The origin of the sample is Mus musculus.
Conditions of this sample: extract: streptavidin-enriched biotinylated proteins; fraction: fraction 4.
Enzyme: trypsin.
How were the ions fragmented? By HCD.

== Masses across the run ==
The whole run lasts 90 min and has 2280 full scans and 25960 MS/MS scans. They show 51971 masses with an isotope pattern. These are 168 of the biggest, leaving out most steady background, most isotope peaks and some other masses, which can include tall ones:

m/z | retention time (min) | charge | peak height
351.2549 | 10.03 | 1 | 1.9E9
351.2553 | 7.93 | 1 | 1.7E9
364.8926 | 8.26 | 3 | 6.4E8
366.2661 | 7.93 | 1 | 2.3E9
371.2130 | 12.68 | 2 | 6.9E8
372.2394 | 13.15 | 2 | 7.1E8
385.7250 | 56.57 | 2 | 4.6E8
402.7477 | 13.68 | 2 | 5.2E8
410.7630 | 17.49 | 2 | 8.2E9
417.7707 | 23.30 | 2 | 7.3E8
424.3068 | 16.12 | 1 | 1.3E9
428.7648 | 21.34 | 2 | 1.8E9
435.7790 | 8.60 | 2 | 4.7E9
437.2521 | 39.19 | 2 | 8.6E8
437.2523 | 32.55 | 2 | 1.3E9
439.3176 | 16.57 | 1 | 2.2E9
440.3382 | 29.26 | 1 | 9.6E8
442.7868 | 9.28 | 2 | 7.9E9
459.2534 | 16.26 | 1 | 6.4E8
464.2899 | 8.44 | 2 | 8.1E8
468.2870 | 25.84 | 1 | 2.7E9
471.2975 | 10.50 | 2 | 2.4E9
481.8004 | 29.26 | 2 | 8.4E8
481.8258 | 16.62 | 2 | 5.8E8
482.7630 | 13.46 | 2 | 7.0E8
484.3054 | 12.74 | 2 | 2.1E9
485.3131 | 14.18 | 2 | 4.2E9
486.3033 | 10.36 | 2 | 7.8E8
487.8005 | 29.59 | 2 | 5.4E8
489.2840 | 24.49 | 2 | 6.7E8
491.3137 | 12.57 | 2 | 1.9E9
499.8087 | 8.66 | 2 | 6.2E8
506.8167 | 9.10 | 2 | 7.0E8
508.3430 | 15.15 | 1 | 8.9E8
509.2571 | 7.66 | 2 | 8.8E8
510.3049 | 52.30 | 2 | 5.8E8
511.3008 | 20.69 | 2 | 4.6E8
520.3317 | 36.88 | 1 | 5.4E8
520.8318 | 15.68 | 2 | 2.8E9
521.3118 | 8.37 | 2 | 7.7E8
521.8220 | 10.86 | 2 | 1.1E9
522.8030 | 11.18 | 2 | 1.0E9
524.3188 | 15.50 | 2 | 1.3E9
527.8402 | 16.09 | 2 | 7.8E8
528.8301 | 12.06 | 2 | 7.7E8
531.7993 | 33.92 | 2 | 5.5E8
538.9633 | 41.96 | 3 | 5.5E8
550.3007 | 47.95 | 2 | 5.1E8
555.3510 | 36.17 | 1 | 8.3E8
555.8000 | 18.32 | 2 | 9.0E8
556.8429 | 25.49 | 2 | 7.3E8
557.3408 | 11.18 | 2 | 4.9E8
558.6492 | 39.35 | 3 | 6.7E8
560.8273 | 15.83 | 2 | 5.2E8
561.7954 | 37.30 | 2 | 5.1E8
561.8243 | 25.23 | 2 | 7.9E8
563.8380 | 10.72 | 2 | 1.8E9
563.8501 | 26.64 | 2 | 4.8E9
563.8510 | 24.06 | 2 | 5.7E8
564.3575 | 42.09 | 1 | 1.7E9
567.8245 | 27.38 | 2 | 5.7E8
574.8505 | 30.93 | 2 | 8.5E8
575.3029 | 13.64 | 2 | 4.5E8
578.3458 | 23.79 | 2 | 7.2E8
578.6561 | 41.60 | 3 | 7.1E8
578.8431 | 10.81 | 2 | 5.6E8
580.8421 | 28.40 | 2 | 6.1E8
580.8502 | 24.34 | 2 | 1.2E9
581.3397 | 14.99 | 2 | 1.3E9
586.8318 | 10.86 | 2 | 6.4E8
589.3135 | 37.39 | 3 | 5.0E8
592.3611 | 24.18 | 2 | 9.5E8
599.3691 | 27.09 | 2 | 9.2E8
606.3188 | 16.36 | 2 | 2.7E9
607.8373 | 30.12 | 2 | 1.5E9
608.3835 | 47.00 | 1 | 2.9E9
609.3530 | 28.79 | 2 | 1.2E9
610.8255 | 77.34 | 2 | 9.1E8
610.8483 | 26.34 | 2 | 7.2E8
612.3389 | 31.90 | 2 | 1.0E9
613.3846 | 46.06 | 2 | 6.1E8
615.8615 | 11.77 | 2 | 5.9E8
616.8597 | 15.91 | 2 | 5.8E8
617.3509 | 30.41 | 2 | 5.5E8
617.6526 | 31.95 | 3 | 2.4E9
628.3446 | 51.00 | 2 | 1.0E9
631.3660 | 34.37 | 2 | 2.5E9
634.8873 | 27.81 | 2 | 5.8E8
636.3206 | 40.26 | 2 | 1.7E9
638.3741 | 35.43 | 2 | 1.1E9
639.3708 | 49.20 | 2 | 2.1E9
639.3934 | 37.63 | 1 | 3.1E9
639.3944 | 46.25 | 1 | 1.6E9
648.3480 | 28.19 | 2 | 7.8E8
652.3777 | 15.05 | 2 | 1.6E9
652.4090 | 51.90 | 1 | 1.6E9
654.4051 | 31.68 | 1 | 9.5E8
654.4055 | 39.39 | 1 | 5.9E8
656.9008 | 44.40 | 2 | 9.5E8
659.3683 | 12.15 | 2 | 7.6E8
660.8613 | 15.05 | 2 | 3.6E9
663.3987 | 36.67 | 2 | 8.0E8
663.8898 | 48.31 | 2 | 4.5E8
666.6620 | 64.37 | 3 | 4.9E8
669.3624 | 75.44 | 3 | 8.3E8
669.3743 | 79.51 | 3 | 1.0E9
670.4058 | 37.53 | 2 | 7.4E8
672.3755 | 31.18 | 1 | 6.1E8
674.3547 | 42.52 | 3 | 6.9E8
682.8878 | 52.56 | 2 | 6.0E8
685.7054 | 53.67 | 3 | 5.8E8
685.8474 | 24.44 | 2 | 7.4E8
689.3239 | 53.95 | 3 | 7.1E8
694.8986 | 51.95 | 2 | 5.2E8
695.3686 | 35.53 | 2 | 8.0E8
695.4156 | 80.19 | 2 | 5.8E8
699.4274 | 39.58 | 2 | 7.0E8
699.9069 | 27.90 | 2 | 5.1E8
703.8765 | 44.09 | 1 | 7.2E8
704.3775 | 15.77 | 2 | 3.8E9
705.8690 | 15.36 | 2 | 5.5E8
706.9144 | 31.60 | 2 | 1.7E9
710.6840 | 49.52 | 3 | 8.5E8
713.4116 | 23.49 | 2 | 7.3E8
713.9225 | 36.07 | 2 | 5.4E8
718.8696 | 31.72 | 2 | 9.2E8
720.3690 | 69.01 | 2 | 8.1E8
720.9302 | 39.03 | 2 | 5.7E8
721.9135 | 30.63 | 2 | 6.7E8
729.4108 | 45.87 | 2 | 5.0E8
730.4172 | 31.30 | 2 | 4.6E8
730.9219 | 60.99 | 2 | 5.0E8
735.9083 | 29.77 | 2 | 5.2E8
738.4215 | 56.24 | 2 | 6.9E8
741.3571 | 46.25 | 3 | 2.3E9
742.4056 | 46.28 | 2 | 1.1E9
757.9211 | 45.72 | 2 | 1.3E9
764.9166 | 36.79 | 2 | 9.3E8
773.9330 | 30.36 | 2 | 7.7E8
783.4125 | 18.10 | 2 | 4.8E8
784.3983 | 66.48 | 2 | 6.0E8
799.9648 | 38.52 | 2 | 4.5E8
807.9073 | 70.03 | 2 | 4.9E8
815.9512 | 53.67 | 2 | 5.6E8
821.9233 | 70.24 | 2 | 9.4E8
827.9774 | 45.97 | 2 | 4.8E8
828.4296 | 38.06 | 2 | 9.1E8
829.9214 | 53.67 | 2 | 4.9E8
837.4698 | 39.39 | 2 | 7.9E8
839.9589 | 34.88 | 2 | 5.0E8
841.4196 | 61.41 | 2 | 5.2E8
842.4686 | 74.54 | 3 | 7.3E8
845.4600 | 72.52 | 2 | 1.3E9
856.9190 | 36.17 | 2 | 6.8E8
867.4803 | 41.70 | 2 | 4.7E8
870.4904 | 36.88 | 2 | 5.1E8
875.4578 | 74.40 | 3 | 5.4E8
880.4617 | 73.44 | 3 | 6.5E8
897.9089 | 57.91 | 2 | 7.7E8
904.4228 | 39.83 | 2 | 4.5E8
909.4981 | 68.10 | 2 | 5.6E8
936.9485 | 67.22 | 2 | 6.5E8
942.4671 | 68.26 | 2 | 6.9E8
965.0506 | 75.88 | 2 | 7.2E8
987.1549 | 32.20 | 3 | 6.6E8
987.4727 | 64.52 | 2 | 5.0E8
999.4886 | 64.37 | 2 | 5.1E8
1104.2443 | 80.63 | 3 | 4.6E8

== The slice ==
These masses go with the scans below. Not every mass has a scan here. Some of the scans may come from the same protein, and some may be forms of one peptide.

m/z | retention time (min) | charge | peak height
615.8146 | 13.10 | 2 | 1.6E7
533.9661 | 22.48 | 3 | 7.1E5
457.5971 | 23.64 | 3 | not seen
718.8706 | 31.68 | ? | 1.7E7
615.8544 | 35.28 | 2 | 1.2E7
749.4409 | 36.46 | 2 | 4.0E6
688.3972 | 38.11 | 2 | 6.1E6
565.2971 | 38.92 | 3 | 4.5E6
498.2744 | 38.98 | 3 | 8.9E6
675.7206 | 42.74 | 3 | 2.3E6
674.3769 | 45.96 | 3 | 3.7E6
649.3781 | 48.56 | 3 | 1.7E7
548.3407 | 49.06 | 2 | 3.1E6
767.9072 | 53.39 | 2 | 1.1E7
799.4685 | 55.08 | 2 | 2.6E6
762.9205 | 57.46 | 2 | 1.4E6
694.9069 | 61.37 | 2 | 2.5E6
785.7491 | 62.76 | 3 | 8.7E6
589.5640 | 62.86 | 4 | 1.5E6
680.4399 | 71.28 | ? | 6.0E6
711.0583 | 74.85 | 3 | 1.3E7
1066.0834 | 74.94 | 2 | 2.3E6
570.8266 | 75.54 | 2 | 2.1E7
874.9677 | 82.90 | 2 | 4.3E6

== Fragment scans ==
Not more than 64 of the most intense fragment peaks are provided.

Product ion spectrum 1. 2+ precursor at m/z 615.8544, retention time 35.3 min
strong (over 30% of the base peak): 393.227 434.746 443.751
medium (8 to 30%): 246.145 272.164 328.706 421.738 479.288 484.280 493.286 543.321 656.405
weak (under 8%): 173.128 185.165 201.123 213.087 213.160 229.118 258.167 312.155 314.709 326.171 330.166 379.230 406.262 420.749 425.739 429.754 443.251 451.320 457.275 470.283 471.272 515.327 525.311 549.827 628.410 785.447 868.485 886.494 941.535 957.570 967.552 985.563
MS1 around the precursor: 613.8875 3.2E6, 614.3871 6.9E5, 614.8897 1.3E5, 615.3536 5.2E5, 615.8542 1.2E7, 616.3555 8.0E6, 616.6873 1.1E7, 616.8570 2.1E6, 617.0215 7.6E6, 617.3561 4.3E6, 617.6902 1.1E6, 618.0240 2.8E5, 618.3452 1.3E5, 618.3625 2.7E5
Ions assigned:
246.145	y2+
406.262	b1+
543.321	b2+
656.405	b3+
785.447	b4+
393.227	b4++
886.494	b5+
443.751	b5++
985.563	b6+
493.286	b6++
549.827	b7++
229.118	y2-NH3+
525.311	b2-H2O+
868.485	b5-H2O+
434.746	b5-H2O++
967.552	b6-H2O+
484.280	b6-H2O++
515.327	a2+
628.410	a3+
957.570	a6+
173.128	internal TV-CO
185.165	internal VI-CO
201.123	internal TV
213.160	internal VI
312.155	internal ETV-H2O
330.166	internal ETV
443.251	internal IETV
Proposed peptide: (+304.21)-THIETVIN [confident, 99%]
From: AP-2 complex subunit alpha-2 (Ap2a2, P17427)

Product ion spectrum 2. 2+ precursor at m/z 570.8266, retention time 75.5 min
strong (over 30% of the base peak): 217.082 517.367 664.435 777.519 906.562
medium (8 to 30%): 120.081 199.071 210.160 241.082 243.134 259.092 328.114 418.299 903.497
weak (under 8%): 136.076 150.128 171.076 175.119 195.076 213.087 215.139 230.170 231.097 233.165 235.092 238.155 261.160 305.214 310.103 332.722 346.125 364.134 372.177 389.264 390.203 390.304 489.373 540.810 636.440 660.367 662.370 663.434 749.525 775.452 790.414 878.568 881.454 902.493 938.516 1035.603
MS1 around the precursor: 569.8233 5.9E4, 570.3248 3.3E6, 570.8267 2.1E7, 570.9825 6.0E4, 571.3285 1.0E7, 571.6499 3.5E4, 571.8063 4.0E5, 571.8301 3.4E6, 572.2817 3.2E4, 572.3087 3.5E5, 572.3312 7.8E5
Ions assigned:
235.092	y2+
364.134	y3+
418.299	b1+
517.367	b2+
664.435	b3+
777.519	b4+
906.562	b5+
1035.603	b6+
217.082	y2-H2O+
346.125	y3-H2O+
390.304	a1+
489.373	a2+
636.440	a3+
749.525	a4+
878.568	a5+
215.139	internal LE-CO
231.097	internal EE-CO
233.165	internal FL-CO
241.082	internal EE-H2O
243.134	internal LE
259.092	internal EE
261.160	internal FL
372.177	internal LEE
390.203	internal FLE
120.081	immonium F
305.214	tag ion
Proposed peptide: (+304.21)-IVFLEES [confident, 99%]
From: Guanine deaminase (Gda, Q9R111)

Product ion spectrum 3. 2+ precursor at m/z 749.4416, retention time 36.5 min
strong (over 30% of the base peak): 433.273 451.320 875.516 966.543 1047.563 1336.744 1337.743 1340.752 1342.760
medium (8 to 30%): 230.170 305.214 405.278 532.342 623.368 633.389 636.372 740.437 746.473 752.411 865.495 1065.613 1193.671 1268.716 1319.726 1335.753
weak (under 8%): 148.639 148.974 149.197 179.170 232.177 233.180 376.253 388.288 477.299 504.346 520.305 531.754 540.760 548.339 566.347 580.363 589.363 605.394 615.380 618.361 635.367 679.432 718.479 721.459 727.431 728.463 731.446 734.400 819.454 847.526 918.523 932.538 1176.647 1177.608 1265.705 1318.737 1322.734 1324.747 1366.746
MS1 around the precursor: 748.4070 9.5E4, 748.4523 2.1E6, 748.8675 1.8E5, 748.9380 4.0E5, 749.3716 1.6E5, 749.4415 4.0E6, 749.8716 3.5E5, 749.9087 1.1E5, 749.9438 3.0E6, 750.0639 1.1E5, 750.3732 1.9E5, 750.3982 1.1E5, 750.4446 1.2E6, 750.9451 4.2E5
Ions assigned:
451.320	y1+
566.347	y2+
623.368	y3+
752.411	y4+
865.495	y5+
966.543	y6+
1065.613	y7+
433.273	b1+
532.342	b2+
633.389	b3+
746.473	b4+
875.516	b5+
932.538	b6+
1047.563	b7+
548.339	y2-H2O+
734.400	y4-H2O+
615.380	b3-H2O+
728.463	b4-H2O+
405.278	a1+
504.346	a2+
605.394	a3+
718.479	a4+
847.526	a5+
740.437	p-H2O++
305.214	tag ion
Proposed peptide: (+304.21)-QVTLEGDK(+304.21) [confident, 99%]
From: Electron transfer flavoprotein subunit beta (Etfb, Q9DCW4)

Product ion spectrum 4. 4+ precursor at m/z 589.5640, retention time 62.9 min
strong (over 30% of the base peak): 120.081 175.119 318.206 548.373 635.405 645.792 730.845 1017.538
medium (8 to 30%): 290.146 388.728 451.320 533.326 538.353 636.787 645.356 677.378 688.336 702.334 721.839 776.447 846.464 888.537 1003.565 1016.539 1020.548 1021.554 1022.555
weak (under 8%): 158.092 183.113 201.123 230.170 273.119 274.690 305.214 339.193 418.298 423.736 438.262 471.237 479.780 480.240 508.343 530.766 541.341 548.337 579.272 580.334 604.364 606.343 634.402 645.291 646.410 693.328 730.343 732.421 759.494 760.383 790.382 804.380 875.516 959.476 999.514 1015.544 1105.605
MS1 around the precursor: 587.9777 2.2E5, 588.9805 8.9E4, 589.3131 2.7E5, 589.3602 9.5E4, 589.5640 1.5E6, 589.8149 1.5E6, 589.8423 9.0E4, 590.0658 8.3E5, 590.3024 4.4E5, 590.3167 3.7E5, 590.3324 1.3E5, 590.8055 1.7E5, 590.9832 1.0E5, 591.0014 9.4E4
Ions assigned:
451.320	y1+
538.353	y2+
635.405	y3+
318.206	y3++
541.341	b2+
959.476	b6+
480.240	b6++
530.766	b7++
645.792	b9++
702.334	b10++
730.845	b11++
804.380	b12++
471.237	b6-H2O++
579.272	b8-H2O++
636.787	b9-H2O++
693.328	b10-H2O++
721.839	b11-H2O++
120.081	immonium F
305.214	tag ion
Proposed peptide: (+304.21)-VHSDSETDDIGFIPSK(+304.21) [confident, 99%]
From: Disks large homolog 4 (Dlg4, Q62108)

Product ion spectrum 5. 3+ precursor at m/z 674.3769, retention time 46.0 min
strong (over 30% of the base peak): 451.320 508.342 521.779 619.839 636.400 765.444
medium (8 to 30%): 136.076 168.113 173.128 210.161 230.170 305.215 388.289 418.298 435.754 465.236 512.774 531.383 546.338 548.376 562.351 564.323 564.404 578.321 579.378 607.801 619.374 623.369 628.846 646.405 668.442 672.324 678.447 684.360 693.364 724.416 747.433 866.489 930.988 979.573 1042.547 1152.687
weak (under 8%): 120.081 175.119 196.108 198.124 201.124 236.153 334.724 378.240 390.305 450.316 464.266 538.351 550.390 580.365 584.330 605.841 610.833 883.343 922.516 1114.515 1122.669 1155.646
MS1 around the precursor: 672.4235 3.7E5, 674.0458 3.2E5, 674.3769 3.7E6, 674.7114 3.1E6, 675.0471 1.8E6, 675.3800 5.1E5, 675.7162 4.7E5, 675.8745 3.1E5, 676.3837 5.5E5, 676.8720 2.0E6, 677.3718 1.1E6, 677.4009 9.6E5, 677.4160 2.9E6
Ions assigned:
451.320	y1+
508.342	y2+
636.400	y3+
765.444	y4+
866.489	y5+
979.573	y6+
418.298	b1+
531.383	b2+
668.442	b3+
334.724	b3++
378.240	b4++
435.754	b5++
464.266	b6++
1042.547	b7+
521.779	b7++
578.321	b8++
628.846	b9++
693.364	b10++
619.374	y3-NH3+
747.433	y4-H2O+
512.774	b7-H2O++
619.839	b9-H2O++
684.360	b10-H2O++
390.305	a1+
305.215	tag ion
Proposed peptide: (+304.21)-ILHSDGDLTEQGK(+304.21) [confident, 99%]
From: Sister chromatid cohesion protein PDS5 homolog B (Pds5b, Q4VA53)

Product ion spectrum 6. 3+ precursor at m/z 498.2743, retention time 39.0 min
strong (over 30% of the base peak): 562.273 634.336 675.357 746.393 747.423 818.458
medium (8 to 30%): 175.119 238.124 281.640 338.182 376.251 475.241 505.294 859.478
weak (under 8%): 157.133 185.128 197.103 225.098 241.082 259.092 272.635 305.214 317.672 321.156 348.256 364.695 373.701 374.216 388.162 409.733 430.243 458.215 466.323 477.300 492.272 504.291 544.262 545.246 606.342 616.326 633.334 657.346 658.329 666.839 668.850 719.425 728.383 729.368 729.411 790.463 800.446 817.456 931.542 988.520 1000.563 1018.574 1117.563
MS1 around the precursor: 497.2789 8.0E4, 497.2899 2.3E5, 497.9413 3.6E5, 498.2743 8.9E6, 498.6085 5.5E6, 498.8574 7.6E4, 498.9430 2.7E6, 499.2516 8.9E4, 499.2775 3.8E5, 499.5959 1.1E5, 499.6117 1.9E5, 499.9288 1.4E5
Ions assigned:
175.119	y1+
338.182	y2+
475.241	y3+
238.124	y3++
562.273	y4+
281.640	y4++
675.357	y5+
746.393	y6+
373.701	y6++
859.478	y7+
430.243	y7++
988.520	y8+
1117.563	y9+
376.251	b1+
505.294	b2+
634.336	b3+
747.423	b4+
818.458	b5+
931.542	b6+
1018.574	b7+
321.156	y2-NH3+
458.215	y3-NH3+
544.262	y4-H2O+
545.246	y4-NH3+
272.635	y4-H2O++
657.346	y5-H2O+
658.329	y5-NH3+
728.383	y6-H2O+
729.368	y6-NH3+
364.695	y6-H2O++
616.326	b3-H2O+
729.411	b4-H2O+
800.446	b5-H2O+
1000.563	b7-H2O+
348.256	a1+
477.300	a2+
606.342	a3+
719.425	a4+
790.463	a5+
492.272	p-H2O+++
157.133	internal LA-CO
185.128	internal LA
197.103	internal SH-CO
225.098	internal SH
241.082	internal EE-H2O
259.092	internal EE
388.162	internal SHY
305.214	tag ion
Proposed peptide: (+304.21)-AEELALSHYR [confident, 99%]
From: Spermatogenesis-defective protein 39 homolog (Vipas39, Q8BGQ1)

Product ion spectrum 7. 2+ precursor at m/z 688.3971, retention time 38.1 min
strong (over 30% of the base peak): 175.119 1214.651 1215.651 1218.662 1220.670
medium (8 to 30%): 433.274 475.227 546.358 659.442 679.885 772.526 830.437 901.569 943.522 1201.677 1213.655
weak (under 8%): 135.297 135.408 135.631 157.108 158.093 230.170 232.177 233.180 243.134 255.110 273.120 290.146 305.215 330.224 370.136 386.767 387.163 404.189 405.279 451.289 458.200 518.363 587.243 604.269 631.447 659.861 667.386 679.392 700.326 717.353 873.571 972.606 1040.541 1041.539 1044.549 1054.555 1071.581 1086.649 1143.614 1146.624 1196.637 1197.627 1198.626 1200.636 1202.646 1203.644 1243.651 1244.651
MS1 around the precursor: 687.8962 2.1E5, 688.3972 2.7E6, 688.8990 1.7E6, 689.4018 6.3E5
Ions assigned:
175.119	y1+
290.146	y2+
404.189	y3+
475.227	y4+
604.269	y5+
717.353	y6+
830.437	y7+
943.522	y8+
433.274	b1+
546.358	b2+
659.442	b3+
772.526	b4+
901.569	b5+
972.606	b6+
1086.649	b7+
1201.677	b8+
157.108	y1-H2O+
158.093	y1-NH3+
273.120	y2-NH3+
387.163	y3-NH3+
458.200	y4-NH3+
587.243	y5-NH3+
700.326	y6-NH3+
405.279	a1+
518.363	a2+
631.447	a3+
873.571	a5+
679.392	p-H2O++
679.885	p-NH3++
243.134	internal IE
305.215	tag ion
Proposed peptide: (+304.21)-QIIIEANDR [confident, 99%]
From: Spermatogenesis-defective protein 39 homolog (Vipas39, Q8BGQ1)

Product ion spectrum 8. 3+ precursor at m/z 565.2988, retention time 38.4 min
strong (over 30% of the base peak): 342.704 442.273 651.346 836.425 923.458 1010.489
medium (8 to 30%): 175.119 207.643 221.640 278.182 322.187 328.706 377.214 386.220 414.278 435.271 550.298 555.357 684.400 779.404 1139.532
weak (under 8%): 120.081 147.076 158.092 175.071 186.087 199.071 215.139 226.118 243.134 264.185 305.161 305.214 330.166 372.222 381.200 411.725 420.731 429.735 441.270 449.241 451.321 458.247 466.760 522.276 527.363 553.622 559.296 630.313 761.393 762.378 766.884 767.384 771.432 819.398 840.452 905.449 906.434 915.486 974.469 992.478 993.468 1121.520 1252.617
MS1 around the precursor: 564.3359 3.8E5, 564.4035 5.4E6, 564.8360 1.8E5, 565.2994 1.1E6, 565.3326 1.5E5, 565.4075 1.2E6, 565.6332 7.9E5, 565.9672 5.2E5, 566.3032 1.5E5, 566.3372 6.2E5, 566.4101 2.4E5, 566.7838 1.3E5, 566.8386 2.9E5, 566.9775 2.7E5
Ions assigned:
175.119	y1+
322.187	y2+
435.271	y3+
550.298	y4+
651.346	y5+
779.404	y6+
836.425	y7+
923.458	y8+
1010.489	y9+
1139.532	y10+
1252.617	y11+
442.273	b1+
221.640	b1++
555.357	b2+
278.182	b2++
684.400	b3+
342.704	b3++
771.432	b4+
386.220	b4++
429.735	b5++
915.486	b6+
458.247	b6++
522.276	b7++
630.313	b9++
158.092	y1-NH3+
305.161	y2-NH3+
761.393	y6-H2O+
762.378	y6-NH3+
381.200	y6-H2O++
819.398	y7-NH3+
905.449	y8-H2O+
906.434	y8-NH3+
992.478	y9-H2O+
993.468	y9-NH3+
1121.520	y10-H2O+
377.214	b4-H2O++
840.452	b5-H2O+
420.731	b5-H2O++
449.241	b6-H2O++
414.278	a1+
527.363	a2+
559.296	p-H2O+++
147.076	internal SS-CO
175.071	internal SS
186.087	internal GQ
215.139	internal LE-CO
243.134	internal LE
330.166	internal LES
120.081	immonium F
305.214	tag ion
Proposed peptide: (+304.21)-HLESSGQTDIFR [confident, 99%]
From: Spermatogenesis-defective protein 39 homolog (Vipas39, Q8BGQ1)

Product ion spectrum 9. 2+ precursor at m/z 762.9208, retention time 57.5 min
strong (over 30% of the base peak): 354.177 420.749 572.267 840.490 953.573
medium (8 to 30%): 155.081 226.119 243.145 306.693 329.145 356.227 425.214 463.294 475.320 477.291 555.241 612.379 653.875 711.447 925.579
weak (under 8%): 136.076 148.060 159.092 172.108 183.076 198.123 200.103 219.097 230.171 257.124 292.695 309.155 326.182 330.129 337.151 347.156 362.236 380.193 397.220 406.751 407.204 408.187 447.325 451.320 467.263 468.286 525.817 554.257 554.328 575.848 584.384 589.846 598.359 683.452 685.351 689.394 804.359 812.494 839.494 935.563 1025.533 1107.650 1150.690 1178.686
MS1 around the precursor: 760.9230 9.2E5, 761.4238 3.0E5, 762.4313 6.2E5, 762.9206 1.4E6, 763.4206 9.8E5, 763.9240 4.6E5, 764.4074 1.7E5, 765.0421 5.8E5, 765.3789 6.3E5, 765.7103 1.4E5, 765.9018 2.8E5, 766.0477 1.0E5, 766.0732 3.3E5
Ions assigned:
148.060	y1+
219.097	y2+
347.156	y3+
572.267	y6+
685.351	y7+
362.236	b1+
475.320	b2+
612.379	b3+
711.447	b4+
840.490	b5+
953.573	b6+
477.291	b6++
525.817	b7++
1107.650	b8+
554.328	b8++
1178.686	b9+
589.846	b9++
653.875	b10++
689.394	b11++
329.145	y3-H2O+
330.129	y3-NH3+
554.257	y6-H2O+
555.241	y6-NH3+
935.563	b6-H2O+
468.286	b6-H2O++
447.325	a2+
584.384	a3+
683.452	a4+
812.494	a5+
925.579	a6+
1150.690	a9+
155.081	internal PG
172.108	internal AQ-CO
200.103	internal AQ
226.119	internal PGA
257.124	internal GAQ
354.177	internal PGAQ
425.214	internal PGAQA
Proposed peptide: (+304.21)-GIHVEIPGAQAE [confident, 99%]
From: Electron transfer flavoprotein subunit beta (Etfb, Q9DCW4)

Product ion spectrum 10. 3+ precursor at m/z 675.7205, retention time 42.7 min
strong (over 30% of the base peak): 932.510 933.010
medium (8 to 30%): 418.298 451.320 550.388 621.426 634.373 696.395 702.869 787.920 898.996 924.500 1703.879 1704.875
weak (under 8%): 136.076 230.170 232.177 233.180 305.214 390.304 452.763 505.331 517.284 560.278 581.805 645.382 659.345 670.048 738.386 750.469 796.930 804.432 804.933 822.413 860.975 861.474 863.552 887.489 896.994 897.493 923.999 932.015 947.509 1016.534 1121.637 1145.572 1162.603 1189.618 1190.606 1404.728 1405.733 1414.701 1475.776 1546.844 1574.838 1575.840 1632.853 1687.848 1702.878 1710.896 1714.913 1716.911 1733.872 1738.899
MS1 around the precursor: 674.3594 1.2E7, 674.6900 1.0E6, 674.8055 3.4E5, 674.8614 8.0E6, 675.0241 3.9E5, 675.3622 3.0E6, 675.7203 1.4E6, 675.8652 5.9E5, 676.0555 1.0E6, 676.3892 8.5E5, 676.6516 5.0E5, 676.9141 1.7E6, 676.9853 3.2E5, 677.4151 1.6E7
Ions assigned:
451.320	y1+
550.388	y2+
621.426	y3+
750.469	y4+
863.552	y5+
1121.637	y7+
696.395	y9++
804.432	y11++
418.298	b1+
505.331	b2+
634.373	b3+
452.763	b5++
517.284	b6++
1162.603	b7+
581.805	b7++
1404.728	b9+
702.869	b9++
1475.776	b10+
738.386	b10++
1574.838	b11+
787.920	b11++
887.489	b5-NH3+
1016.534	b6-NH3+
1145.572	b7-NH3+
390.304	a1+
1546.844	a11+
670.048	p-NH3+++
305.214	tag ion
804.933	y11++ iso1
1405.733	b9+ iso1
1575.840	b11+ iso1
Proposed peptide: (+304.21)-ISENREEIEAVK(+304.21) [confident, 99%]
From: Guanine deaminase (Gda, Q9R111)

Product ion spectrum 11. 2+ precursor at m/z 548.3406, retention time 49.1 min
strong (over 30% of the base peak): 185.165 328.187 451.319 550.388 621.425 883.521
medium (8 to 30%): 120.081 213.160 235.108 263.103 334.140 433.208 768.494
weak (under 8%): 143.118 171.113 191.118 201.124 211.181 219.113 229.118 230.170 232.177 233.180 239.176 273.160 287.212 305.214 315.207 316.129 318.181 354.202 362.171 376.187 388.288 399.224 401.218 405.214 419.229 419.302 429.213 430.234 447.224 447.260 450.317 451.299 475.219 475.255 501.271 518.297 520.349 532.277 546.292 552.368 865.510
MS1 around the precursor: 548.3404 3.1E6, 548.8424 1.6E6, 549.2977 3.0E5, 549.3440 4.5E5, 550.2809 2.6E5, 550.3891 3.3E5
Ions assigned:
451.319	y1+
550.388	y2+
621.425	y3+
768.494	y4+
883.521	y5+
213.160	b2+
328.187	b3+
475.255	b4+
546.292	b5+
865.510	y5-H2O+
185.165	a2+
447.260	a4+
518.297	a5+
143.118	internal AV-CO
171.113	internal AV
191.118	internal FA-CO
201.124	internal ID-CO
219.113	internal FA
229.118	internal ID
235.108	internal DF-CO
263.103	internal DF
318.181	internal FAV
334.140	internal DFA
376.187	internal IDF
433.208	internal DFAV
447.224	internal IDFA
120.081	immonium F
305.214	tag ion
Proposed peptide: VIDFAVK(+304.21) [probable, 95%]
From: Electron transfer flavoprotein subunit beta (Etfb, Q9DCW4)

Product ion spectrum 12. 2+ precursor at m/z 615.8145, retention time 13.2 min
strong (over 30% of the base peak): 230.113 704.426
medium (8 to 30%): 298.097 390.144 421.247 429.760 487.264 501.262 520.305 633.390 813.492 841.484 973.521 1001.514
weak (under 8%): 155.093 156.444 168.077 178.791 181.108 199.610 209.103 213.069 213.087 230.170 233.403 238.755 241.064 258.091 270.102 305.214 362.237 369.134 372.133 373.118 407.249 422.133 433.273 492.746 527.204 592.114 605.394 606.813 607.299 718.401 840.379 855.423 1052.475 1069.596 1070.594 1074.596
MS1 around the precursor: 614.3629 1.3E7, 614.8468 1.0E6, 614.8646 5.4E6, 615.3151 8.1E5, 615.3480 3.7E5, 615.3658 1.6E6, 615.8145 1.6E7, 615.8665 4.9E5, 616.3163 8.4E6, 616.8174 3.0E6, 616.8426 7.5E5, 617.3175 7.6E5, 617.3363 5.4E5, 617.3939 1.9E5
Ions assigned:
230.113	y2+
390.144	y3+
527.204	y4+
362.237	b1+
433.273	b2+
520.305	b3+
633.390	b4+
704.426	b5+
841.484	b6+
421.247	b6++
1001.514	b7+
501.262	b7++
213.087	y2-NH3+
372.133	y3-H2O+
373.118	y3-NH3+
605.394	a4+
813.492	a6+
973.521	a7+
606.813	p-H2O++
607.299	p-NH3++
181.108	internal AH-CO
209.103	internal AH
258.091	internal C(+57.02)P
270.102	internal HC(+57.02)-CO
298.097	internal HC(+57.02)
369.134	internal AHC(+57.02)
305.214	tag ion
Proposed peptide: (+304.21)-GASIAHC(+57.02)PN [confident, 99%]
From: Guanine deaminase (Gda, Q9R111)

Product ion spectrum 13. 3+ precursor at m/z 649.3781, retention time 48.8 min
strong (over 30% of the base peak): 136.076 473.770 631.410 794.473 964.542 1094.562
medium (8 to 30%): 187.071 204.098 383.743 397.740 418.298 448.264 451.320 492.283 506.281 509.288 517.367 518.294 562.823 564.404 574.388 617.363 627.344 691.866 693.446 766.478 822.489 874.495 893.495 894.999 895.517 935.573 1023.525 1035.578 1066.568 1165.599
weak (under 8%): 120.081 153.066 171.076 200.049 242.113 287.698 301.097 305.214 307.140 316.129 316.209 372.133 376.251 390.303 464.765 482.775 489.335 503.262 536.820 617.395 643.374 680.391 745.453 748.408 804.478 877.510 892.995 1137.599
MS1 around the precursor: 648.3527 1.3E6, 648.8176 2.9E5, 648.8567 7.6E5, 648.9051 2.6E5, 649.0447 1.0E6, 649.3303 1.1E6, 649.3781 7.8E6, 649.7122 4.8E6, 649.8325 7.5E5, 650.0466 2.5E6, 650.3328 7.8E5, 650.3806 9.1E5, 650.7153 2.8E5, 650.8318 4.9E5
Ions assigned:
451.320	y1+
564.404	y2+
693.446	y3+
822.489	y4+
935.573	y5+
536.820	y6++
376.251	b1+
489.335	b2+
617.395	b3+
745.453	b4+
874.495	b5+
506.281	b6++
562.823	b7++
627.344	b8++
691.866	b9++
748.408	b10++
804.478	y4-H2O+
643.374	p-H2O+++
305.214	tag ion
Proposed peptide: (+304.21)-AIQQEHLEELK(+304.21) [confident, 99%]
From: Mitochondrial proton/calcium exchanger protein (Letm1, Q9Z2I0)

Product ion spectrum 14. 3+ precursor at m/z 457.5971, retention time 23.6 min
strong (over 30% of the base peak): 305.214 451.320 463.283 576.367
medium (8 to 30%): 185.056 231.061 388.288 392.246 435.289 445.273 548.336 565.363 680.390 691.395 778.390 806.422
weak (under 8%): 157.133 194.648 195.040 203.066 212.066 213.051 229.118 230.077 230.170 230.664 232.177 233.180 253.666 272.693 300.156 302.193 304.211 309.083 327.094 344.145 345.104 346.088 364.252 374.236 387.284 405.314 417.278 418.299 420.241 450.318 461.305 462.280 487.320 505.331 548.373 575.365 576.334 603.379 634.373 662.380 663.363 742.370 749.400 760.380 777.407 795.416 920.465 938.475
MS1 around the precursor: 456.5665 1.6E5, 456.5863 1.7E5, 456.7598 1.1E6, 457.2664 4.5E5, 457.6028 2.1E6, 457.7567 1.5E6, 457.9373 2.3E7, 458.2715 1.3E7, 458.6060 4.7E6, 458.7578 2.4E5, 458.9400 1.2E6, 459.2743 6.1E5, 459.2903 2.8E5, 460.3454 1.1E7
Ions assigned:
451.320	y1+
565.363	y2+
680.390	y3+
795.416	y4+
392.246	b1+
463.283	b2+
576.367	b3+
691.395	b4+
806.422	b5+
920.465	b6+
548.336	y2-NH3+
662.380	y3-H2O+
663.363	y3-NH3+
777.407	y4-H2O+
778.390	y4-NH3+
445.273	b2-H2O+
364.252	a1+
435.289	a2+
548.373	a3+
203.066	internal DD-CO
229.118	internal LD
230.077	internal DN
231.061	internal DD
300.156	internal ALD
344.145	internal LDD
345.104	internal DDN
305.214	tag ion
Proposed peptide: (+304.21)-SALDDNK(+304.21) [confident, 99%]
From: Mitochondrial proton/calcium exchanger protein (Letm1, Q9Z2I0)

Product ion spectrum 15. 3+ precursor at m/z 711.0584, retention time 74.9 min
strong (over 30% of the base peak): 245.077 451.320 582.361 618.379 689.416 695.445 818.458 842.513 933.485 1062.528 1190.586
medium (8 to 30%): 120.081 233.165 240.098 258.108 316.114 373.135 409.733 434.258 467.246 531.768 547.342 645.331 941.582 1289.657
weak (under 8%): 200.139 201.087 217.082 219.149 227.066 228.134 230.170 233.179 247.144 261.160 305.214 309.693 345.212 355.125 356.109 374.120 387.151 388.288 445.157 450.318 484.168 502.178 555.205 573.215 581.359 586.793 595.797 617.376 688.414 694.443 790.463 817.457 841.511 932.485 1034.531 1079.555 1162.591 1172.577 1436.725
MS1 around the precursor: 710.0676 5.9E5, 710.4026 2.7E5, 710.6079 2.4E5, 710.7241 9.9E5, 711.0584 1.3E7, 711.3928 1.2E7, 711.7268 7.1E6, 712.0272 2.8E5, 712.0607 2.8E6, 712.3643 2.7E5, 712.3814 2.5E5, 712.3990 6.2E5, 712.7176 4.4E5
Ions assigned:
451.320	y1+
582.361	y2+
695.445	y3+
842.513	y4+
941.582	y5+
434.258	b1+
547.342	b2+
618.379	b3+
689.416	b4+
818.458	b5+
933.485	b6+
1062.528	b7+
1190.586	b8+
1289.657	b9+
1436.725	b10+
1172.577	b8-H2O+
790.463	a5+
1034.531	a7+
1162.591	a8+
200.139	internal QV-CO
201.087	internal AE
217.082	internal ED-CO
219.149	internal VF-CO
227.066	internal ED-H2O
228.134	internal QV
233.165	internal FL-CO
240.098	internal EQ-H2O
245.077	internal ED
247.144	internal VF
258.108	internal EQ
261.160	internal FL
316.114	internal AED
355.125	internal DEQ-H2O
356.109	internal EDE-H2O
373.135	internal DEQ
374.120	internal EDE
387.151	internal AAED
445.157	internal AEDE
502.178	internal EDEQ
120.081	immonium F
305.214	tag ion
Proposed peptide: (+304.21)-ELAAEDEQVFLMK(+304.21) [confident, 99%]
From: Cytoplasmic dynein 1 light intermediate chain 2 (Dync1li2, Q6PDL0)

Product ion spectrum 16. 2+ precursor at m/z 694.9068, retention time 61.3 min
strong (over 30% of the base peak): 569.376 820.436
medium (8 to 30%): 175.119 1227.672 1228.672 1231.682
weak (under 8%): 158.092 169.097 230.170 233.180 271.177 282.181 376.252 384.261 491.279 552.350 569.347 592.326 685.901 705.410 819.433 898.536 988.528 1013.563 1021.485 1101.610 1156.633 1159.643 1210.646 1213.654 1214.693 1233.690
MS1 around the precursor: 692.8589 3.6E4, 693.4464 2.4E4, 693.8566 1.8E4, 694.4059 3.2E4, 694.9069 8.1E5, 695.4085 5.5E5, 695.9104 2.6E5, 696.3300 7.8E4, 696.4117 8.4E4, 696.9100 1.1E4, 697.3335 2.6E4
Ions assigned:
175.119	y1+
569.376	y5+
898.536	y8+
1013.563	y9+
376.252	b1+
491.279	b2+
592.326	b3+
705.410	b4+
820.436	b5+
988.528	b7+
1101.610	b8+
1214.693	b9+
158.092	y1-NH3+
271.177	y2-NH3+
384.261	y3-NH3+
552.350	y5-NH3+
685.901	p-H2O++
169.097	internal PA
282.181	internal PAL
Proposed peptide: (+304.21)-ADTLDPALLR [confident, 99%]
From: 26S proteasome regulatory subunit 6B (Psmc4, P54775)

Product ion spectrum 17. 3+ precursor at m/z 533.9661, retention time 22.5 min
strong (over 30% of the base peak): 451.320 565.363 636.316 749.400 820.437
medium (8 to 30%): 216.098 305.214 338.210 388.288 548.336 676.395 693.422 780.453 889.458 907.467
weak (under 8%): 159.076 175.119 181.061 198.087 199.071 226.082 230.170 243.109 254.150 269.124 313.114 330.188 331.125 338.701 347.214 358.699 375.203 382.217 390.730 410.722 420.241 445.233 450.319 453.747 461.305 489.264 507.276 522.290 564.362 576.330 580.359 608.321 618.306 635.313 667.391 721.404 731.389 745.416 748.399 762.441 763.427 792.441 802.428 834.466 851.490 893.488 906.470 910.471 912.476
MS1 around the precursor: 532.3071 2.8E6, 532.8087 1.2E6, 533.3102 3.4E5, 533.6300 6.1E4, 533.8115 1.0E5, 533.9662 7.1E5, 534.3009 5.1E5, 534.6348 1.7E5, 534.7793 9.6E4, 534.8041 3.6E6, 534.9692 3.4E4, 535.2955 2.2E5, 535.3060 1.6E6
Ions assigned:
451.320	y1+
565.363	y2+
693.422	y3+
347.214	y3++
780.453	y4+
390.730	y4++
851.490	y5+
420.241	b1+
507.276	b2+
636.316	b3+
749.400	b4+
820.437	b5+
907.467	b6+
548.336	y2-NH3+
676.395	y3-NH3+
338.701	y3-NH3++
762.441	y4-H2O+
763.427	y4-NH3+
382.217	y4-NH3++
834.466	y5-NH3+
489.264	b2-H2O+
618.306	b3-H2O+
731.389	b4-H2O+
802.428	b5-H2O+
889.458	b6-H2O+
608.321	a3+
721.404	a4+
792.441	a5+
159.076	internal AS
198.087	internal SQ-H2O
216.098	internal SQ
243.109	internal QN
305.214	tag ion
Proposed peptide: (+304.21)-DSELASQNK(+304.21) [confident, 99%]
From: Sister chromatid cohesion protein PDS5 homolog B (Pds5b, Q4VA53)

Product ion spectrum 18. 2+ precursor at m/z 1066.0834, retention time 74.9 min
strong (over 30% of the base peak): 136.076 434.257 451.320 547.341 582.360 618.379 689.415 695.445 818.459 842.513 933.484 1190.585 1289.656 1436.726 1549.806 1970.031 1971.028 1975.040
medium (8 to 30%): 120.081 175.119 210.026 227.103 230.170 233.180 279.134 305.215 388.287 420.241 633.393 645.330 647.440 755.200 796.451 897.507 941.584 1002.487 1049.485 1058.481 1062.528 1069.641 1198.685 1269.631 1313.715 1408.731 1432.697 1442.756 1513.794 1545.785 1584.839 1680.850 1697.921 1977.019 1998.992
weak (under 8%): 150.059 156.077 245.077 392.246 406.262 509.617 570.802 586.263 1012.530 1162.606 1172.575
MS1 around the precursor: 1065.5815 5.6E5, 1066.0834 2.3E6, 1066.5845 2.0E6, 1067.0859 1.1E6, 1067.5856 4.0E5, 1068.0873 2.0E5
The same neutral mass as scan 15, at another charge and at about the same time. Shared peaks include scan 15's b8+, b9+, b10+, y1+, y2+, y3+, y4+ and y5+.
Ions assigned:
451.320	y1+
582.360	y2+
695.445	y3+
842.513	y4+
941.584	y5+
1069.641	y6+
1198.685	y7+
1313.715	y8+
1442.756	y9+
1513.794	y10+
1584.839	y11+
1697.921	y12+
434.257	b1+
547.341	b2+
618.379	b3+
689.415	b4+
818.459	b5+
933.484	b6+
1062.528	b7+
1190.585	b8+
1289.656	b9+
1436.726	b10+
1549.806	b11+
1680.850	b12+
1172.575	b8-H2O+
406.262	a1+
1408.731	a10+
245.077	internal ED
120.081	immonium F
305.215	tag ion
Proposed peptide: (+304.21)-ELAAEDEQVFLMK(+304.21) [confident, 99%]
From: Cytoplasmic dynein 1 light intermediate chain 2 (Dync1li2, Q6PDL0)

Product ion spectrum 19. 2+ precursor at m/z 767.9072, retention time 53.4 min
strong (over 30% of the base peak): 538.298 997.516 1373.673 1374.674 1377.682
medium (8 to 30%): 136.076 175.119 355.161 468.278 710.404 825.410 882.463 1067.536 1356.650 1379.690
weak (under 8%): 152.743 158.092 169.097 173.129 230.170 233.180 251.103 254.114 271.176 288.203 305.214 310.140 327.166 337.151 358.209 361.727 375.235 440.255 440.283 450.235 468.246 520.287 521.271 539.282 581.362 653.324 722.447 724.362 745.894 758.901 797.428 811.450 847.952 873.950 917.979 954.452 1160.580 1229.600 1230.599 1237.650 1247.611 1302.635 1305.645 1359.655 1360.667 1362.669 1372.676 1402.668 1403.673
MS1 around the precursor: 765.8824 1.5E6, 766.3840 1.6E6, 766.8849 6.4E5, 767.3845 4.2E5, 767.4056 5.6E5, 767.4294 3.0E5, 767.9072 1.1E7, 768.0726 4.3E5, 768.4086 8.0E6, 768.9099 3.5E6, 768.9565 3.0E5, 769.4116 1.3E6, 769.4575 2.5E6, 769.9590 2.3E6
Ions assigned:
175.119	y1+
288.203	y2+
375.235	y3+
538.298	y4+
653.324	y5+
327.166	y5++
724.362	y6+
825.410	y7+
954.452	y8+
1067.536	y9+
468.278	b1+
581.362	b2+
710.404	b3+
811.450	b4+
997.516	b6+
1160.580	b7+
1247.611	b8+
158.092	y1-NH3+
271.176	y2-NH3+
358.209	y3-NH3+
520.287	y4-H2O+
521.271	y4-NH3+
1229.600	b8-H2O+
440.283	a1+
758.901	p-H2O++
251.103	internal YS
136.076	immonium Y
305.214	tag ion
1230.599	b8-H2O+ iso1
Proposed peptide: (+304.21)-YLETADYSIR [confident, 99%]
From: AP-2 complex subunit alpha-2 (Ap2a2, P17427)

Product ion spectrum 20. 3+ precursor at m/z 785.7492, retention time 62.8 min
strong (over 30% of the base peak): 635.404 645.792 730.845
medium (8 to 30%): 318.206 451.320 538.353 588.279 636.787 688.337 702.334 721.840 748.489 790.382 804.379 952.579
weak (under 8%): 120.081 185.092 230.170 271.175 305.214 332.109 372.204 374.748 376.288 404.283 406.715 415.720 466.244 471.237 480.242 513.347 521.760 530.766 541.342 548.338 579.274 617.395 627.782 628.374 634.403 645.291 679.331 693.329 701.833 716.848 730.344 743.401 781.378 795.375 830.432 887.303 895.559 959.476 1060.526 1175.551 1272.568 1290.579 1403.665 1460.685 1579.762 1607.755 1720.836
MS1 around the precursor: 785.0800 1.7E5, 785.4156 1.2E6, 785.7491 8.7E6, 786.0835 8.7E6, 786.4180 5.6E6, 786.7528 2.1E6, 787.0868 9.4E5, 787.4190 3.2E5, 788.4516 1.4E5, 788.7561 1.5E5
The same neutral mass as scan 4, in a different charge state and at about the same time. The peaks in common include scan 4's b9++, b10++, b11++, b12++, y1+, y2+, y3+ and y3++.
Ions assigned:
451.320	y1+
538.353	y2+
635.404	y3+
318.206	y3++
748.489	y4+
374.748	y4++
895.559	y5+
952.579	y6+
404.283	b1+
541.342	b2+
271.175	b2++
628.374	b3+
743.401	b4+
372.204	b4++
830.432	b5+
415.720	b5++
959.476	b6+
480.242	b6++
1060.526	b7+
530.766	b7++
1175.551	b8+
588.279	b8++
1290.579	b9+
645.792	b9++
1403.665	b10+
702.334	b10++
1460.685	b11+
730.845	b11++
1607.755	b12+
804.379	b12++
1720.836	b13+
617.395	y3-H2O+
406.715	b5-H2O++
471.237	b6-H2O++
521.760	b7-H2O++
579.274	b8-H2O++
1272.568	b9-H2O+
636.787	b9-H2O++
693.329	b10-H2O++
721.840	b11-H2O++
795.375	b12-H2O++
376.288	a1+
513.347	a2+
1579.762	a12+
185.092	internal PS
332.109	internal DSE
120.081	immonium F
305.214	tag ion
Proposed peptide: (+304.21)-VHSDSETDDIGFIPSK(+304.21) [confident, 99%]
From: Disks large homolog 4 (Dlg4, Q62108)

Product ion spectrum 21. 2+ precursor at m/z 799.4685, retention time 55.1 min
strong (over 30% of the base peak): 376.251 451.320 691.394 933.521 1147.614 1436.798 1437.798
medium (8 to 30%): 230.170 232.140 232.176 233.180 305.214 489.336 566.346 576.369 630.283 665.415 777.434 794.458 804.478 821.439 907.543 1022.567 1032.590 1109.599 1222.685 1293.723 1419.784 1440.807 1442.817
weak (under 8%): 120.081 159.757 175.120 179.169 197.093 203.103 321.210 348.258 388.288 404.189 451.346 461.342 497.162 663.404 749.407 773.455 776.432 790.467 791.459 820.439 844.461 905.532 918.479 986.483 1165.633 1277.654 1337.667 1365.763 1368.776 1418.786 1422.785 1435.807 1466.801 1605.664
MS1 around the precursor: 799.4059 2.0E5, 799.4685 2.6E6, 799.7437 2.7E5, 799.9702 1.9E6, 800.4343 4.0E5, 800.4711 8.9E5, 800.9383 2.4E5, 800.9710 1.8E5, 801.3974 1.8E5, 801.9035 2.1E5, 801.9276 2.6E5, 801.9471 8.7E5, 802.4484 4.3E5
Ions assigned:
451.320	y1+
566.346	y2+
665.415	y3+
794.458	y4+
907.543	y5+
1022.567	y6+
1109.599	y7+
1222.685	y8+
376.251	b1+
489.336	b2+
576.369	b3+
691.394	b4+
804.478	b5+
933.521	b6+
1032.590	b7+
1147.614	b8+
777.434	y4-NH3+
348.258	a1+
461.342	a2+
663.404	a4+
905.532	a6+
790.467	p-H2O++
305.214	tag ion
Proposed peptide: (+304.21)-AISDIEVDK(+304.21) [confident, 99%]
From: Valine--tRNA ligase (Vars1, Q9Z1Q9)

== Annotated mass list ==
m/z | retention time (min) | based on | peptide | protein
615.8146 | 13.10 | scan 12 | (+304.21)-GASIAHC(+57.02)PN | Gda
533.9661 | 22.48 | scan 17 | (+304.21)-DSELASQNK(+304.21) | Pds5b
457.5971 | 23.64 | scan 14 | (+304.21)-SALDDNK(+304.21) | Letm1
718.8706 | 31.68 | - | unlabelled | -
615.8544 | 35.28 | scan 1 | (+304.21)-THIETVIN | Ap2a2
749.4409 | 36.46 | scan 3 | (+304.21)-QVTLEGDK(+304.21) | Etfb
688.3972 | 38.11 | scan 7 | (+304.21)-QIIIEANDR | Vipas39
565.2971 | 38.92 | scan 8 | (+304.21)-HLESSGQTDIFR | Vipas39
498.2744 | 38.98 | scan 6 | (+304.21)-AEELALSHYR | Vipas39
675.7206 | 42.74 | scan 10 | (+304.21)-ISENREEIEAVK(+304.21) | Gda
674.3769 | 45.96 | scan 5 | (+304.21)-ILHSDGDLTEQGK(+304.21) | Pds5b
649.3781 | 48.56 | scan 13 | (+304.21)-AIQQEHLEELK(+304.21) | Letm1
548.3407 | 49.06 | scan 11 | VIDFAVK(+304.21) | Etfb
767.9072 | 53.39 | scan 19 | (+304.21)-YLETADYSIR | Ap2a2
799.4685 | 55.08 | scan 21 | (+304.21)-AISDIEVDK(+304.21) | Vars1
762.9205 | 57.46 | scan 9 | (+304.21)-GIHVEIPGAQAE | Etfb
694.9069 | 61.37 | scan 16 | (+304.21)-ADTLDPALLR | Psmc4
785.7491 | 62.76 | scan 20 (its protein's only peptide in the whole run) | (+304.21)-VHSDSETDDIGFIPSK(+304.21) | Dlg4 (rests on one peptide)
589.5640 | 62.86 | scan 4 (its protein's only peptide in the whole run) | (+304.21)-VHSDSETDDIGFIPSK(+304.21) | Dlg4 (rests on one peptide)
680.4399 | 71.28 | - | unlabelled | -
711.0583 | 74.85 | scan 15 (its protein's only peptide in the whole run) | (+304.21)-ELAAEDEQVFLMK(+304.21) | Dync1li2 (rests on one peptide)
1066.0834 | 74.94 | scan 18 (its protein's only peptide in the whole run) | (+304.21)-ELAAEDEQVFLMK(+304.21) | Dync1li2 (rests on one peptide)
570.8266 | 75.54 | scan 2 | (+304.21)-IVFLEES | Gda
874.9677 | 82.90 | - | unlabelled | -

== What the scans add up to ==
- Scans 1 and 19: 2 peptides of AP-2 complex subunit alpha-2 (Ap2a2, P17427). These scans cover residues 367-374 and 411-420 of its 938 residues.
- Scans 2, 10 and 12: 3 peptides of Guanine deaminase (Gda, Q9R111). These scans cover residues 42-48, 241-252 and 295-303 of its 454 residues.
- Scans 3, 9 and 11: 3 peptides of Electron transfer flavoprotein subunit beta (Etfb, Q9DCW4). These scans cover residues 13-19, 86-97 and 152-159 of its 255 residues.
- Scans 5 and 17: 2 peptides of Sister chromatid cohesion protein PDS5 homolog B (Pds5b, Q4VA53). These scans cover residues 304-312 and 857-869 of its 1446 residues.
- Scans 6, 7 and 8: 3 peptides of Spermatogenesis-defective protein 39 homolog (Vipas39, Q8BGQ1). These scans cover residues 248-257 and 298-318 of its 491 residues.
- Scans 13 and 14: 2 peptides of Mitochondrial proton/calcium exchanger protein (Letm1, Q9Z2I0). These scans cover residues 474-484 and 672-678 of its 738 residues.